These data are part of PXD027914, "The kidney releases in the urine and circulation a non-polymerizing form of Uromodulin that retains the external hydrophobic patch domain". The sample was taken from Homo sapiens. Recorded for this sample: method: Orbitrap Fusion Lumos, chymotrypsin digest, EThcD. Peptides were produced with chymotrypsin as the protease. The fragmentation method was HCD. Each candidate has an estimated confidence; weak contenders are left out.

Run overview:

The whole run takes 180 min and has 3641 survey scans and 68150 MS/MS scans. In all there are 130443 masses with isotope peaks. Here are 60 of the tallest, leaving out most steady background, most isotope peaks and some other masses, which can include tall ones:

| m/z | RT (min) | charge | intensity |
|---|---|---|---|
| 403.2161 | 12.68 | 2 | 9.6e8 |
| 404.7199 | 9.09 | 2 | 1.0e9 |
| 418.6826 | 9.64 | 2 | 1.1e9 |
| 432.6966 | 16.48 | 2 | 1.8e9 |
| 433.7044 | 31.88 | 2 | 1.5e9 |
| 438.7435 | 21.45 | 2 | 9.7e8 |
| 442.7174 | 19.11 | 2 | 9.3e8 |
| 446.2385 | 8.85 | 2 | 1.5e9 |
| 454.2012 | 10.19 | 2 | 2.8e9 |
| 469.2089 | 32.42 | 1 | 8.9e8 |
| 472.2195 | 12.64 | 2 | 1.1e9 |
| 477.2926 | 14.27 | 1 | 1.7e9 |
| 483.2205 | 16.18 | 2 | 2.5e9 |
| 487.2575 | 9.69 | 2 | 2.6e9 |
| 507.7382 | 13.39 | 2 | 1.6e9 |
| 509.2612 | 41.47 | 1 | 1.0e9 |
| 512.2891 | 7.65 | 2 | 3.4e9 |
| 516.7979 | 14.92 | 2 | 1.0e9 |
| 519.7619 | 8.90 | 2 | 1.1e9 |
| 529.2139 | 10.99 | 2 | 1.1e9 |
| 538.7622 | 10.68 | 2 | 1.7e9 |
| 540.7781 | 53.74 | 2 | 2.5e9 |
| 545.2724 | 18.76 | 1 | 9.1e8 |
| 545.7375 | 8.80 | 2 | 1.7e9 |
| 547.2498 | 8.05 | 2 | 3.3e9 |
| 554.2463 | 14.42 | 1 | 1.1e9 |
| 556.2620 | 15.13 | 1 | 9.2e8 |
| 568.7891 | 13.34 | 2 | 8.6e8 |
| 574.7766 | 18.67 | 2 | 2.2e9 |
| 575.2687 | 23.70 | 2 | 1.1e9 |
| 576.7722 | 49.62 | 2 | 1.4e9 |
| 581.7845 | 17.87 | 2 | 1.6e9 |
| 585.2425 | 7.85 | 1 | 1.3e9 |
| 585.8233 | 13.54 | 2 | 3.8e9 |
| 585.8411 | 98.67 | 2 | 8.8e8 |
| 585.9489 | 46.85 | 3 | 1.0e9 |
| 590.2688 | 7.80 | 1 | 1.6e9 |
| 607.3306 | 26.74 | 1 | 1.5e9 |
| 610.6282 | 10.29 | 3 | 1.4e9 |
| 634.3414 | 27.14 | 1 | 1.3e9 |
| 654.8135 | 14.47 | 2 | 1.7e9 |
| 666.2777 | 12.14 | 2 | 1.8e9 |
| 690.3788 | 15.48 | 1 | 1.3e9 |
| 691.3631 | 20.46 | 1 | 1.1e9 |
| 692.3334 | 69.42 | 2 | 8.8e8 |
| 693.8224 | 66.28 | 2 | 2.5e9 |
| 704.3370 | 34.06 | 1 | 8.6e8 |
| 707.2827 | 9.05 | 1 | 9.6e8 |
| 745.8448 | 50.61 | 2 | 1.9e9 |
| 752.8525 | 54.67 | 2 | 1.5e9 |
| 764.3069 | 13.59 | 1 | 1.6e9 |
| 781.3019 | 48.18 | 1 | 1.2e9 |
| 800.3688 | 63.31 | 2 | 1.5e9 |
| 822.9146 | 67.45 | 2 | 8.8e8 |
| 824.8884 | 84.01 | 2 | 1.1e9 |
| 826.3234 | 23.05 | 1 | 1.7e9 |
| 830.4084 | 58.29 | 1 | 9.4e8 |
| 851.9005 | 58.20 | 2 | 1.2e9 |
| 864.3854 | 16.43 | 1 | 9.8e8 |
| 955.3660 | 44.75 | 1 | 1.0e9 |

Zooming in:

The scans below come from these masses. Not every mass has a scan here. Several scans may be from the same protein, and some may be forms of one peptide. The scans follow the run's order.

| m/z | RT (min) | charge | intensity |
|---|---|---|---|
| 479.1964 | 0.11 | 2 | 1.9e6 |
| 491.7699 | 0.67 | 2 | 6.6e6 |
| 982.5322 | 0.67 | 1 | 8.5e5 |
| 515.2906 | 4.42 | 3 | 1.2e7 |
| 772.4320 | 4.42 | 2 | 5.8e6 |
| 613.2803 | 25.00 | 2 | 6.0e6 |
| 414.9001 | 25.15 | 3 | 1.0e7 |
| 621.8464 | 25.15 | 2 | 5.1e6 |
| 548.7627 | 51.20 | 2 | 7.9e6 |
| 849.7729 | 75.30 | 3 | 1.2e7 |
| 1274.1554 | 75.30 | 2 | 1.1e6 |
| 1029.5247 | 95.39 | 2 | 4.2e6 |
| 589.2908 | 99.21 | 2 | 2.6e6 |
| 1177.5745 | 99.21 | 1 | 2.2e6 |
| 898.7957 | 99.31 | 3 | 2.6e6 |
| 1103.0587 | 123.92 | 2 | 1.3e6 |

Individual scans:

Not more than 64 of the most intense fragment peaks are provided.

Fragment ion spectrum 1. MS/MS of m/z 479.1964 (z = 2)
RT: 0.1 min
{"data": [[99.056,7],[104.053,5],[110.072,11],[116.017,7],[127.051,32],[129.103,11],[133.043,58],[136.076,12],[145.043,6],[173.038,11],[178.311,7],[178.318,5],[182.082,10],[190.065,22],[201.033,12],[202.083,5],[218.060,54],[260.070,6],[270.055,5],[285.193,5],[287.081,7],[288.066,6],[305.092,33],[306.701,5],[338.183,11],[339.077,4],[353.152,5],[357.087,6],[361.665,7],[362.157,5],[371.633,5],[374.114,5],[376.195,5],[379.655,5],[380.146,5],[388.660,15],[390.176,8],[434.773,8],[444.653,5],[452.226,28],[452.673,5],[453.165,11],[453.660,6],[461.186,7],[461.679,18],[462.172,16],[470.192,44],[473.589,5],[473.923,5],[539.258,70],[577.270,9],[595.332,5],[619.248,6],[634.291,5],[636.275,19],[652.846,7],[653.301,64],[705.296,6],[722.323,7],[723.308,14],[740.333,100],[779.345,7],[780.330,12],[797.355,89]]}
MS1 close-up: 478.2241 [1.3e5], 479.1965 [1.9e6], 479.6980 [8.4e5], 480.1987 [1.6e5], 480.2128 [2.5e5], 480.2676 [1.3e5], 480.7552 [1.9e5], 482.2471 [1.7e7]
Peak identities: 182.082 (y1) | 338.183 (y2) | 452.226 (y3) | 539.258 (y4) | 653.301 (y5) | 740.333 (y6) | 797.355 (y7) | 218.060 (b2) | 305.092 (b3) | 388.660 (b7^2+) | 636.275 (y5-NH3) | 722.323 (y6-H2O) | 723.308 (y6-NH3) | 361.665 (y6-H2O^2+) | 362.157 (y6-NH3^2+) | 779.345 (y7-H2O) | 780.330 (y7-NH3) | 390.176 (y7-H2O^2+) | 287.081 (b3-H2O) | 379.655 (b7-H2O^2+) | 380.146 (b7-NH3^2+) | 133.043 (a1) | 190.065 (a2) | 470.192 (prec-H2O^2+) | 202.083 (internal-SN) | 136.076 (immonium Y)
Hits:
1. C[Carbamidomethyl]GSNSNRY	high, 99%
Protein: Gelsolin (GSN, P06396)

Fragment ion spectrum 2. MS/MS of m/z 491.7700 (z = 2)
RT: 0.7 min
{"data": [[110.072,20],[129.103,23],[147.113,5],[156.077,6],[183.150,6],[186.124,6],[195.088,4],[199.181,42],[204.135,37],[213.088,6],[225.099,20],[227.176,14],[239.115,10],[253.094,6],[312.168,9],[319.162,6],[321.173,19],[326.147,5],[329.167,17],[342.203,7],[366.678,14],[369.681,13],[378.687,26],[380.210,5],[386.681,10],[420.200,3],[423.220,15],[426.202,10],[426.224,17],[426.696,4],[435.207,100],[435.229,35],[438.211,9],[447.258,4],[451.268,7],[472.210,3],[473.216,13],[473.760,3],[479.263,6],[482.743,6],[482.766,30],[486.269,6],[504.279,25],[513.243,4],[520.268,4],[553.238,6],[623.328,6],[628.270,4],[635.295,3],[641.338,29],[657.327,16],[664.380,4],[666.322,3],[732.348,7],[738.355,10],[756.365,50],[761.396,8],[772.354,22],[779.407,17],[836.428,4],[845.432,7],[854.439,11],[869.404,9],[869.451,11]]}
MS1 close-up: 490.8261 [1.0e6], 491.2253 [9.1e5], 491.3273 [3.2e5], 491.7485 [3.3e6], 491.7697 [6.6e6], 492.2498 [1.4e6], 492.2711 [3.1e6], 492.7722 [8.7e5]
Peak identities: 147.113 (y1) | 204.135 (y2) | 319.162 (y3) | 447.258 (y4) | 504.279 (y5) | 641.338 (y6) | 321.173 (y6^2+) | 756.365 (y7) | 378.687 (y7^2+) | 869.451 (y8) | 435.229 (y8^2+) | 227.176 (b2) | 342.203 (b3) | 479.263 (b4) | 664.380 (b6) | 779.407 (b7) | 836.428 (b8) | 129.103 (y1-H2O) | 186.124 (y2-H2O) | 486.269 (y5-H2O) | 623.328 (y6-H2O) | 312.168 (y6-H2O^2+) | 738.355 (y7-H2O) | 369.681 (y7-H2O^2+) | 426.224 (y8-H2O^2+) | 761.396 (b7-H2O) | 199.181 (a2) | 451.268 (a4) | 482.766 (prec-H2O^2+) | 195.088 (internal-HG) | 225.099 (internal-DH-CO) | 253.094 (internal-DH) | 438.211 (internal-DHGK) | 110.072 (immonium H)
Hits:
1. ILDHGKDGK	high, 99%
Protein: Gelsolin (GSN, P06396)

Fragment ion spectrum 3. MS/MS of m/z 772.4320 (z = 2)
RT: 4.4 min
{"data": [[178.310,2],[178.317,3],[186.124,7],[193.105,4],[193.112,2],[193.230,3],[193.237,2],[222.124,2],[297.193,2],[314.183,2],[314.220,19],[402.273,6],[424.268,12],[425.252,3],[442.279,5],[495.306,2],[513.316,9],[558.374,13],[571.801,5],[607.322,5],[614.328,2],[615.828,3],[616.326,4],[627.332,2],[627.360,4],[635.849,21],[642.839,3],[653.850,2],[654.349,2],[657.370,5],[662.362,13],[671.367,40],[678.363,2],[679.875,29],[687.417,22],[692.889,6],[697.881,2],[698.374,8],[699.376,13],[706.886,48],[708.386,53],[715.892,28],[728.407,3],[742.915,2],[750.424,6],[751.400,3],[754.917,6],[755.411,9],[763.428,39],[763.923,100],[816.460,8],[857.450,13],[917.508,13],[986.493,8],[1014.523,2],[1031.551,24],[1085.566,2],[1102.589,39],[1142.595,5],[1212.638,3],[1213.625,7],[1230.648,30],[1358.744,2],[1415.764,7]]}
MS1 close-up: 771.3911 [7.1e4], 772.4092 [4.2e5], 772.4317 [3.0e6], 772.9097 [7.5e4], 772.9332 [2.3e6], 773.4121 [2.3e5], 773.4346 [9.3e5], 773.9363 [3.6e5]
Peak identities: 402.273 (y4) | 558.374 (y5) | 687.417 (y6) | 816.460 (y7) | 917.508 (y8) | 1031.551 (y9) | 1102.589 (y10) | 1230.648 (y11) | 615.828 (y11^2+) | 1358.744 (y12) | 679.875 (y12^2+) | 1415.764 (y13) | 708.386 (y13^2+) | 186.124 (b2) | 314.220 (b3) | 442.279 (b4) | 513.316 (b5) | 627.360 (b6) | 728.407 (b7) | 857.450 (b8) | 986.493 (b9) | 1142.595 (b10) | 571.801 (b10^2+) | 635.849 (b11^2+) | 671.367 (b12^2+) | 706.886 (b13^2+) | 1014.523 (y9-NH3) | 1085.566 (y10-NH3) | 1212.638 (y11-H2O) | 1213.625 (y11-NH3) | 699.376 (y13-H2O^2+) | 297.193 (b3-NH3) | 424.268 (b4-H2O) | 425.252 (b4-NH3) | 495.306 (b5-H2O) | 627.332 (b11-NH3^2+) | 662.362 (b12-H2O^2+) | 697.881 (b13-H2O^2+) | 698.374 (b13-NH3^2+) | 763.428 (prec-H2O^2+) | 763.923 (prec-NH3^2+) | 314.183 (internal-GKQ) | 616.326 (y11^2+ isotope)
Hits:
1. KGKQANTEERKAAL	high, 99%
Protein: Gelsolin (GSN, P06396)

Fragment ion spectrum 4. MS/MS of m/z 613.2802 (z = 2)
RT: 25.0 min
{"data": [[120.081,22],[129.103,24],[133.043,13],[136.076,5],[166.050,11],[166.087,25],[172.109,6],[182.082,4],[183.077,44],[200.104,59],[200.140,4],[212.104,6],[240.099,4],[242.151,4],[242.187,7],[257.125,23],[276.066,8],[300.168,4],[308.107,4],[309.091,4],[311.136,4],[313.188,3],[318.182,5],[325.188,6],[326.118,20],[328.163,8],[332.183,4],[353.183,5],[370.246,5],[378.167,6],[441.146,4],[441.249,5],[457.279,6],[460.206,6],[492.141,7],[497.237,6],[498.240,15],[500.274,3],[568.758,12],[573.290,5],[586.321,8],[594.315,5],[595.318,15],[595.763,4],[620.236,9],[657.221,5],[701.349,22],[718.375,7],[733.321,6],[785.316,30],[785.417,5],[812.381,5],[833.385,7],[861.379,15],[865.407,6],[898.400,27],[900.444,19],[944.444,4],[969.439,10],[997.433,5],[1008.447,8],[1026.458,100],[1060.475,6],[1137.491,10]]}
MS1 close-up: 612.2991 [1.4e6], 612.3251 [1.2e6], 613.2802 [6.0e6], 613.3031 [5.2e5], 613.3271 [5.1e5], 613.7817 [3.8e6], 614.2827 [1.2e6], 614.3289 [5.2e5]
Peak identities: 166.087 (y1) | 326.118 (y2) | 441.146 (y3) | 657.221 (y5) | 785.316 (y6) | 898.400 (y7) | 969.439 (y8) | 1026.458 (y9) | 200.104 (b2) | 257.125 (b3) | 328.163 (b4) | 441.249 (b5) | 785.417 (b8) | 900.444 (b9) | 1060.475 (b10) | 308.107 (y2-H2O) | 1008.447 (y9-H2O) | 1137.491 (y10-NH3) | 568.758 (y10-H2O^2+) | 183.077 (b2-NH3) | 240.099 (b3-NH3) | 311.136 (b4-NH3) | 172.109 (a2) | 300.168 (a4) | 242.151 (internal-GAL) | 242.187 (internal-LK) | 276.066 (internal-DC[Carbamidomethyl]) | 370.246 (internal-GALK) | 460.206 (internal-KSED) | 492.141 (internal-SEDC[Carbamidomethyl]) | 120.081 (immonium F) | 133.043 (immonium C(cam))
Hits:
1. AQGALKSEDC[Carbamidomethyl]F	high, 99%
Protein: Gelsolin (GSN, P06396)

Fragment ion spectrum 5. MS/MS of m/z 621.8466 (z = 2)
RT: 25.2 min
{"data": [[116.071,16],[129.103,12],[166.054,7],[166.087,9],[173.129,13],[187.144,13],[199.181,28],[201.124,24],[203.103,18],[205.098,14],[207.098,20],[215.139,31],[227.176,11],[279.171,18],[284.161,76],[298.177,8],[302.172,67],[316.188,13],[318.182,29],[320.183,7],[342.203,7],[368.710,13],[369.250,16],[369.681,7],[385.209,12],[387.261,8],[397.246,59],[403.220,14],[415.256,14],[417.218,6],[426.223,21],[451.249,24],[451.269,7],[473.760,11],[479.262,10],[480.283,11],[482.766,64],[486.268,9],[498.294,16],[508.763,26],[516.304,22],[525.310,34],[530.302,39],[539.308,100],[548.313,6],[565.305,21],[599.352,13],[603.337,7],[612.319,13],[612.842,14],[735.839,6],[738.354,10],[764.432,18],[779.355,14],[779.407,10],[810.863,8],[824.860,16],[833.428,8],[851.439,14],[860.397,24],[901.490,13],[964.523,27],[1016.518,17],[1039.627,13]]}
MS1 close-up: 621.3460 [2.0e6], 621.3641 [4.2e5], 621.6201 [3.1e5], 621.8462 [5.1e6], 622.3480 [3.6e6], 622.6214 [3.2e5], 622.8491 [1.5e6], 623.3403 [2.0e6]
Against scan 2, this peptide measures about 260.15 Da heavier. Shared peaks include scan 2's b2, b3, b4 and b7. Moved by the same mass, divided by the ion's charge: that scan's y5 to 764.432 (y7 here), y6 to 901.490 (y8 here), y6^2+ to 451.249 (y8^2+ here), y7 to 1016.518 (y9 here), y7^2+ to 508.763 (y9^2+ here).
Peak identities: 166.087 (y1) | 279.171 (y2) | 764.432 (y7) | 901.490 (y8) | 451.249 (y8^2+) | 1016.518 (y9) | 508.763 (y9^2+) | 565.305 (y10^2+) | 227.176 (b2) | 342.203 (b3) | 479.262 (b4) | 779.407 (b7) | 964.523 (b9) | 482.766 (b9^2+) | 539.308 (b10^2+) | 473.760 (b9-H2O^2+) | 530.302 (b10-H2O^2+) | 199.181 (a2) | 451.269 (a4) | 612.842 (prec-H2O^2+)
Hits:
1. ILDHGKDGKIF	high, 99%
Protein: Gelsolin (GSN, P06396)

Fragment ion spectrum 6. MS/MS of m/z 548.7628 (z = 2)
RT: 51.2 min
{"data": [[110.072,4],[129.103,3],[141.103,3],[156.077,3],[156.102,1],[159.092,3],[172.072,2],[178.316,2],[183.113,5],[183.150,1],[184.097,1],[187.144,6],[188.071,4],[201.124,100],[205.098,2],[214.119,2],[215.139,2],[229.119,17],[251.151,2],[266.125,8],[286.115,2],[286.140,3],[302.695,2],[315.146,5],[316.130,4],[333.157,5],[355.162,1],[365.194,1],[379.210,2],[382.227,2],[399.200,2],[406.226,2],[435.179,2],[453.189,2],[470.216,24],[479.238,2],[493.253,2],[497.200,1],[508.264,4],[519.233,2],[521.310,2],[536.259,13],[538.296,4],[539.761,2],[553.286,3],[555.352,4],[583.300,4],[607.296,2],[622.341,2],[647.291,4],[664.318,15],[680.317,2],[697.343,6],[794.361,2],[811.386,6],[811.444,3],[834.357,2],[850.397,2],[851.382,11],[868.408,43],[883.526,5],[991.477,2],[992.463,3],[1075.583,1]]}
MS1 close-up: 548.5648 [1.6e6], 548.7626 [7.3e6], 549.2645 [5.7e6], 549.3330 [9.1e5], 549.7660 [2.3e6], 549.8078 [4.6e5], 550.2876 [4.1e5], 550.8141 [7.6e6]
Peak identities: 205.098 (y1) | 333.157 (y2) | 470.216 (y3) | 583.300 (y4) | 697.343 (y5) | 811.386 (y6) | 868.408 (y7) | 229.119 (b2) | 286.140 (b3) | 315.146 (y2-H2O) | 316.130 (y2-NH3) | 453.189 (y3-NH3) | 680.317 (y5-NH3) | 794.361 (y6-NH3) | 851.382 (y7-NH3) | 497.200 (b5-NH3) | 201.124 (a2) | 539.761 (prec-H2O^2+) | 172.072 (internal-GN) | 251.151 (internal-IH) | 266.125 (internal-HQ) | 286.115 (internal-GNN) | 365.194 (internal-NIH) | 379.210 (internal-IHQ) | 399.200 (internal-LGNN) | 479.238 (internal-NNIH) | 493.253 (internal-NIHQ) | 110.072 (immonium H) | 159.092 (immonium W)
Hits:
1. DLGNNIHQW	high, 99%
Protein: Gelsolin (GSN, P06396)

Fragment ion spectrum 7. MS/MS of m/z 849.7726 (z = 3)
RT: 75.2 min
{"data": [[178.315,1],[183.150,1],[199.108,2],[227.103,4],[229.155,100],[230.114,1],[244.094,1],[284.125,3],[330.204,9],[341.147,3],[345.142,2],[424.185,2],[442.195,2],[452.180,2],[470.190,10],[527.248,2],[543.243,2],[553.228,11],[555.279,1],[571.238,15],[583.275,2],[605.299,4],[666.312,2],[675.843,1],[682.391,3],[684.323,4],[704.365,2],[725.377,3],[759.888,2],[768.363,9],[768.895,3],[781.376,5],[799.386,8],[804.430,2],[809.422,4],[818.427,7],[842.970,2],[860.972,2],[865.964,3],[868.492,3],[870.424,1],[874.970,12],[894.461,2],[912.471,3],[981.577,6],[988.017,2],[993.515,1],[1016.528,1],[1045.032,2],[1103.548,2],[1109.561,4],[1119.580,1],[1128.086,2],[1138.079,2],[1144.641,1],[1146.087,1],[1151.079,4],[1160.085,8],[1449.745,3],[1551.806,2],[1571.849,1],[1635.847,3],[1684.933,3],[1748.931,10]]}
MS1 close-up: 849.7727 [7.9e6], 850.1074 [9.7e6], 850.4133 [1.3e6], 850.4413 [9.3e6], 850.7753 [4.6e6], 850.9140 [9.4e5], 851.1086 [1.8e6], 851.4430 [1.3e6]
Peak identities: 229.155 (y2) | 330.204 (y3) | 799.386 (y8) | 912.471 (y9) | 605.299 (b5) | 768.363 (b6) | 993.515 (b8) | 675.843 (b11^2+) | 1449.745 (b12) | 725.377 (b12^2+) | 768.895 (b13^2+) | 1635.847 (b14) | 818.427 (b14^2+) | 1748.931 (b15) | 874.970 (b15^2+) | 988.017 (b17^2+) | 1016.528 (b18^2+) | 1045.032 (b19^2+) | 1109.561 (b20^2+) | 1160.085 (b21^2+) | 555.279 (y6-H2O) | 684.323 (y7-H2O) | 781.376 (y8-H2O) | 894.461 (y9-H2O) | 704.365 (b6-CH4SO) | 759.888 (b13-H2O^2+) | 1571.849 (b14-CH4SO) | 809.422 (b14-H2O^2+) | 1684.933 (b15-CH4SO) | 865.964 (b15-H2O^2+) | 1151.079 (b21-H2O^2+) | 199.108 (internal-TP) | 227.103 (internal-PE) | 230.114 (internal-QT) | 244.094 (internal-EGG) | 284.125 (internal-PEG) | 341.147 (internal-PEGG) | 345.142 (internal-GGET) | 470.190 (internal-PEGGE) | 571.238 (internal-PEGGET) | 682.391 (internal-PKQTQV)
Hits:
1. ITKM[Oxidation]DYPKQTQVSVLPEGGETPL	high, 99%
Protein: Gelsolin (GSN, P06396)

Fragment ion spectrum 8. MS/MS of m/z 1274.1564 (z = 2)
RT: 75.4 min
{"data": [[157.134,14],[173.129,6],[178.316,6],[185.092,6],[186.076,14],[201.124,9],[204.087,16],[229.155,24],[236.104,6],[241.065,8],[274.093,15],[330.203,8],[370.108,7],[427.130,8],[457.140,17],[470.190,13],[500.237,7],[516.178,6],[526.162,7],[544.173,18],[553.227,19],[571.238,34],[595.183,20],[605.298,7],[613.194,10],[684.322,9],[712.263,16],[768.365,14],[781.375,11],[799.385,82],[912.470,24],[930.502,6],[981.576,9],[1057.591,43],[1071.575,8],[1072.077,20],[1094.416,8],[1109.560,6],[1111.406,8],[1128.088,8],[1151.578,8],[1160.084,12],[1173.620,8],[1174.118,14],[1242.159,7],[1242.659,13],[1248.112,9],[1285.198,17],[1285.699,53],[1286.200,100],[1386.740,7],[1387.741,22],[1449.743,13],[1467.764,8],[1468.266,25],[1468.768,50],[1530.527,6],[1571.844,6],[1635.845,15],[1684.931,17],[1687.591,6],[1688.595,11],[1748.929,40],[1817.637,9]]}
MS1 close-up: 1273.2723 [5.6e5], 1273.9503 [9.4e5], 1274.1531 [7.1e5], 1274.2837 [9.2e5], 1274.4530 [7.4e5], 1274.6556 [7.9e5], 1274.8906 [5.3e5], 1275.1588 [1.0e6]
Same neutral mass as scan 7, at another charge and at about the same time. Recurring here: that scan's b14, b15, b20^2+, b21^2+, y2, y3, y8 and y9.
Peak identities: 229.155 (y2) | 330.203 (y3) | 799.385 (y8) | 912.470 (y9) | 605.298 (b5) | 768.365 (b6) | 1449.743 (b12) | 1635.845 (b14) | 1748.929 (b15) | 1109.560 (b20^2+) | 1160.084 (b21^2+) | 684.322 (y7-H2O) | 781.375 (y8-H2O) | 1571.844 (b14-CH4SO) | 1684.931 (b15-CH4SO) | 1151.578 (b21-NH3^2+) | 1242.159 (prec-CH4SO^2+) | 470.190 (internal-PEGGE) | 571.238 (internal-PEGGET) | 1242.659 (prec-CH4SO^2+ isotope)
Hits:
1. ITKM[Oxidation]DYPKQTQVSVLPEGGETPL	fairly high, 90%
Protein: Gelsolin (GSN, P06396)

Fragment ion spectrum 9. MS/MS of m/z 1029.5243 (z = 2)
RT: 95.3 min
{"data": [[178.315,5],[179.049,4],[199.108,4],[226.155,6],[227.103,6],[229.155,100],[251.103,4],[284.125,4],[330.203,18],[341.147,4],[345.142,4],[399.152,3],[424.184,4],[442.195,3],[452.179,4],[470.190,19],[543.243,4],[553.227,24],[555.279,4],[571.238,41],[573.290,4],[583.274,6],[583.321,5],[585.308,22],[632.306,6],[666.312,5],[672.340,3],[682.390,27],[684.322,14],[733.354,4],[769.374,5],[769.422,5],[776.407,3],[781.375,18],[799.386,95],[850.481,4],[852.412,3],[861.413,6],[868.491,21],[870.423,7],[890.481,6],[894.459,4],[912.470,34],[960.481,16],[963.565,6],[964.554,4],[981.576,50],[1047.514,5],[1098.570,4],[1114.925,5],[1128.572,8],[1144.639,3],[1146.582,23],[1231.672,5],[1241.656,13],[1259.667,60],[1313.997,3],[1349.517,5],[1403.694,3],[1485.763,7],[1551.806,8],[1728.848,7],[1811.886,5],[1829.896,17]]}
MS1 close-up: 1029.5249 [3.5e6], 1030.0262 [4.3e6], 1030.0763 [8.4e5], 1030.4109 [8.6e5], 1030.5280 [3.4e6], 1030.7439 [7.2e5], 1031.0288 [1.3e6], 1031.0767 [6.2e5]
Compared with scan 7, this peptide measures about 489.26 Da lighter. Recurring here: scan 7's y2, y3, y8 and y9. Moved by the same mass: scan 7's b12 to 960.481 (b8 here), b14 to 1146.582 (b10 here), b15 to 1259.667 (b11 here).
Peak identities: 229.155 (y2) | 330.203 (y3) | 573.290 (y6) | 799.386 (y8) | 912.470 (y9) | 1098.570 (y11) | 890.481 (y17^2+) | 632.306 (b5) | 733.354 (b6) | 861.413 (b7) | 960.481 (b8) | 1047.514 (b9) | 1146.582 (b10) | 1259.667 (b11) | 1485.763 (b13) | 1728.848 (b16) | 1829.896 (b17) | 555.279 (y6-H2O) | 684.322 (y7-H2O) | 781.375 (y8-H2O) | 894.459 (y9-H2O) | 1128.572 (b10-H2O) | 1241.656 (b11-H2O) | 1811.886 (b17-H2O) | 251.103 (a2) | 1231.672 (a11) | 199.108 (internal-TP) | 226.155 (internal-PK) | 227.103 (internal-PE) | 284.125 (internal-PEG) | 341.147 (internal-PEGG) | 345.142 (internal-GGET) | 470.190 (internal-PEGGE) | 571.238 (internal-PEGGET) | 583.321 (internal-PKQTQ) | 682.390 (internal-PKQTQV)
Hits:
1. DYPKQTQVSVLPEGGETPL	high, 99%
Protein: Gelsolin (GSN, P06396)

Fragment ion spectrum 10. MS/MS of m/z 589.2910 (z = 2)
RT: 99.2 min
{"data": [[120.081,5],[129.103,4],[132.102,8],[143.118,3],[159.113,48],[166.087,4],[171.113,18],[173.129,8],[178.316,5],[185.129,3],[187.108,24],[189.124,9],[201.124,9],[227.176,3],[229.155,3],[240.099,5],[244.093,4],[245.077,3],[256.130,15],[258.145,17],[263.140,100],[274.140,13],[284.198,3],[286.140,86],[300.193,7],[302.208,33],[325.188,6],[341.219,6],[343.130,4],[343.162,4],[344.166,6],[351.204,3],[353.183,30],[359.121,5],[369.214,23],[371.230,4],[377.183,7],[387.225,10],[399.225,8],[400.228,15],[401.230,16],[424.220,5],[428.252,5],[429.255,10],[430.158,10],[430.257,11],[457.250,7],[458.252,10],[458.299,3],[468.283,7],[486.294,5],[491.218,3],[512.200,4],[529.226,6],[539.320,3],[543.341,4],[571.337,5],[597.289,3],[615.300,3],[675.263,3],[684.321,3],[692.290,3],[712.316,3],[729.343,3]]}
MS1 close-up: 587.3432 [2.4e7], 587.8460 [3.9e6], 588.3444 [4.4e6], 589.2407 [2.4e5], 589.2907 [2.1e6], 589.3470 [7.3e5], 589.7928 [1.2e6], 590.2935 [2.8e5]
Peak identities: 166.087 (y1) | 263.140 (y2) | 377.183 (y3) | 692.290 (y6) | 187.108 (b2) | 274.140 (b3) | 387.225 (b4) | 486.294 (b5) | 675.263 (y6-NH3) | 256.130 (b3-H2O) | 369.214 (b4-H2O) | 468.283 (b5-H2O) | 539.320 (b6-H2O) | 159.113 (a2) | 458.299 (a5) | 284.198 (internal-LVA) | 286.140 (internal-VAD) | 300.193 (internal-VSL) | 359.121 (internal-DEN) | 371.230 (internal-SLVA) | 399.225 (internal-LVAD) | 430.158 (internal-ADEN) | 120.081 (immonium F)
Hits:
1. SVSLVADENPF	high, 99%
Protein: Gelsolin (GSN, P06396)

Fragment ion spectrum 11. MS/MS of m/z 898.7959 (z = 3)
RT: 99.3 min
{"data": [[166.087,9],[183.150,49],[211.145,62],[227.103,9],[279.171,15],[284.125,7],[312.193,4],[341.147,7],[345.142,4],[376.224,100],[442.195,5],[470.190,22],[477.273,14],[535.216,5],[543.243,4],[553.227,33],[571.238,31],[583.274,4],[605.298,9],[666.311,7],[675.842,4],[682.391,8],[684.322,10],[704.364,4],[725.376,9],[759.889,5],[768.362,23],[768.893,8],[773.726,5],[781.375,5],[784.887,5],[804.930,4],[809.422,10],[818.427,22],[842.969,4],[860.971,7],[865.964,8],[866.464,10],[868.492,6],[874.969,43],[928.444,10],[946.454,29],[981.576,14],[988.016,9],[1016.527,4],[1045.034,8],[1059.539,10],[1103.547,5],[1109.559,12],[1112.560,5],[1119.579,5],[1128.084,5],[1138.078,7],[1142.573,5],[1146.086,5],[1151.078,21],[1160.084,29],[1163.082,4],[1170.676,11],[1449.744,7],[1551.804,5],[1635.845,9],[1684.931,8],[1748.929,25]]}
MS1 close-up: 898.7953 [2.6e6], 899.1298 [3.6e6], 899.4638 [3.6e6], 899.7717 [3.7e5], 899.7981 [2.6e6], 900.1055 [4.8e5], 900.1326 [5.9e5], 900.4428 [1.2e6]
Compared with scan 8, the neutral mass is about 147.07 Da heavier. Recurring here: that scan's b5, b6, b12, b14, b15, b20^2+ and b21^2+. Moved by the same mass: that scan's y2 to 376.224 (y3 here), y3 to 477.273 (y4 here), y8 to 946.454 (y9 here), y9 to 1059.539 (y10 here).
Peak identities: 166.087 (y1) | 279.171 (y2) | 376.224 (y3) | 477.273 (y4) | 946.454 (y9) | 1059.539 (y10) | 605.298 (b5) | 768.362 (b6) | 675.842 (b11^2+) | 1449.744 (b12) | 725.376 (b12^2+) | 768.893 (b13^2+) | 1635.845 (b14) | 818.427 (b14^2+) | 1748.929 (b15) | 874.969 (b15^2+) | 988.016 (b17^2+) | 1016.527 (b18^2+) | 1045.034 (b19^2+) | 1109.559 (b20^2+) | 1160.084 (b21^2+) | 928.444 (y9-H2O) | 704.364 (b6-CH4SO) | 759.889 (b13-H2O^2+) | 809.422 (b14-H2O^2+) | 1684.931 (b15-CH4SO) | 865.964 (b15-H2O^2+) | 866.464 (b15-NH3^2+) | 1151.078 (b21-H2O^2+) | 183.150 (internal-LP-CO) | 211.145 (internal-LP) | 227.103 (internal-PE) | 284.125 (internal-PEG) | 312.193 (internal-TPL) | 341.147 (internal-PEGG) | 345.142 (internal-GGET) | 470.190 (internal-PEGGE) | 571.238 (internal-PEGGET) | 682.391 (internal-PKQTQV)
Hits:
1. ITKM[Oxidation]DYPKQTQVSVLPEGGETPLF	high, 99%
Protein: Gelsolin (GSN, P06396)

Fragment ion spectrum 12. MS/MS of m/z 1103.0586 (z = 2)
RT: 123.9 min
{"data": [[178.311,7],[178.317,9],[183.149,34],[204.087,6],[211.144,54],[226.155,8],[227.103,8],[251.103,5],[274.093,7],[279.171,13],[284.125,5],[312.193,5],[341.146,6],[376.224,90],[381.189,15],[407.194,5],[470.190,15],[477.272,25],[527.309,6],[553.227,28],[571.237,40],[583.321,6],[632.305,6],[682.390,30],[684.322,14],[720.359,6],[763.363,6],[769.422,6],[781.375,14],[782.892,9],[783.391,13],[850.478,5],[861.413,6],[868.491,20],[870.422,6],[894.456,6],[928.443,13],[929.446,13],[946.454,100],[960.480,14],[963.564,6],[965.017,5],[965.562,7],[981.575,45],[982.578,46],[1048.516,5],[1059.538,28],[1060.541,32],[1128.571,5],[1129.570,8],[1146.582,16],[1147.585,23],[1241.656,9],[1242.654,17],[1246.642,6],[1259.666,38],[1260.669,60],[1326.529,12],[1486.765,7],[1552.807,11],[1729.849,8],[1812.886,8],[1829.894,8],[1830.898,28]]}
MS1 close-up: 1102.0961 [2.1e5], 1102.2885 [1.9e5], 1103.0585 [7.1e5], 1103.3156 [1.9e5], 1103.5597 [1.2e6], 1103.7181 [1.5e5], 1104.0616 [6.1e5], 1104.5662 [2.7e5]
Against scan 9, this peptide measures about 147.07 Da heavier. Shared peaks include scan 9's b5, b7, b8, b10, b11 and b17. Shifted by that mass: scan 9's y2 to 376.224 (y3 here), y3 to 477.272 (y4 here), y6 to 720.359 (y7 here), y8 to 946.454 (y9 here), y9 to 1059.538 (y10 here).
Peak identities: 279.171 (y2) | 376.224 (y3) | 477.272 (y4) | 720.359 (y7) | 946.454 (y9) | 1059.538 (y10) | 632.305 (b5) | 861.413 (b7) | 960.480 (b8) | 1146.582 (b10) | 1259.666 (b11) | 1829.894 (b17) | 928.443 (y9-H2O) | 1128.571 (b10-H2O) | 1241.656 (b11-H2O) | 251.103 (a2) | 284.125 (internal-PEG) | 312.193 (internal-TPL) | 341.146 (internal-PEGG) | 470.190 (internal-PEGGE) | 571.237 (internal-PEGGET) | 583.321 (internal-PKQTQ) | 682.390 (internal-PKQTQV) | 929.446 (y9-H2O isotope) | 1060.541 (y10 isotope) | 1147.585 (b10 isotope)
Hits:
1. DYPKQTQVSVLPEGGETPLF	fairly high, 90%
Protein: Gelsolin (GSN, P06396)

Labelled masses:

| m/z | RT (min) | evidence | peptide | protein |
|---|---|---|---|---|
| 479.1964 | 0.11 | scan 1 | C[Carbamidomethyl]GSNSNRY | GSN |
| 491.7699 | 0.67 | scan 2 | ILDHGKDGK | GSN |
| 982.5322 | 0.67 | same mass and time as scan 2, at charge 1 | ILDHGKDGK | GSN |
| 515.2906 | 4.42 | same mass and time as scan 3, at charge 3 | KGKQANTEERKAAL | GSN |
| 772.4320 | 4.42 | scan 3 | KGKQANTEERKAAL | GSN |
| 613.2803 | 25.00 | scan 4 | AQGALKSEDC[Carbamidomethyl]F | GSN |
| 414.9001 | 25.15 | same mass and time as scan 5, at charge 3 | ILDHGKDGKIF | GSN |
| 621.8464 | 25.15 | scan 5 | ILDHGKDGKIF | GSN |
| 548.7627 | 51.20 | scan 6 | DLGNNIHQW | GSN |
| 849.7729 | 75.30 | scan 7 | ITKM[Oxidation]DYPKQTQVSVLPEGGETPL | GSN |
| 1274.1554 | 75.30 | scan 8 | ITKM[Oxidation]DYPKQTQVSVLPEGGETPL | GSN |
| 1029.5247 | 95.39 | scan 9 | DYPKQTQVSVLPEGGETPL | GSN |
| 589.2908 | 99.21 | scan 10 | SVSLVADENPF | GSN |
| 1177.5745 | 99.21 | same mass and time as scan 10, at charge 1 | SVSLVADENPF | GSN |
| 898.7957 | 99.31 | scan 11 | ITKM[Oxidation]DYPKQTQVSVLPEGGETPLF | GSN |
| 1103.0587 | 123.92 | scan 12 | DYPKQTQVSVLPEGGETPLF | GSN |

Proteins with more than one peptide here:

- Scans 1, 2, 3, 4, 5, 6, 7, 8, 9, 10, 11 and 12: 11 peptides of Gelsolin (GSN, P06396). These scans cover residues 219-235, 311-343, 346-359 and 366-389 of its 782 residues.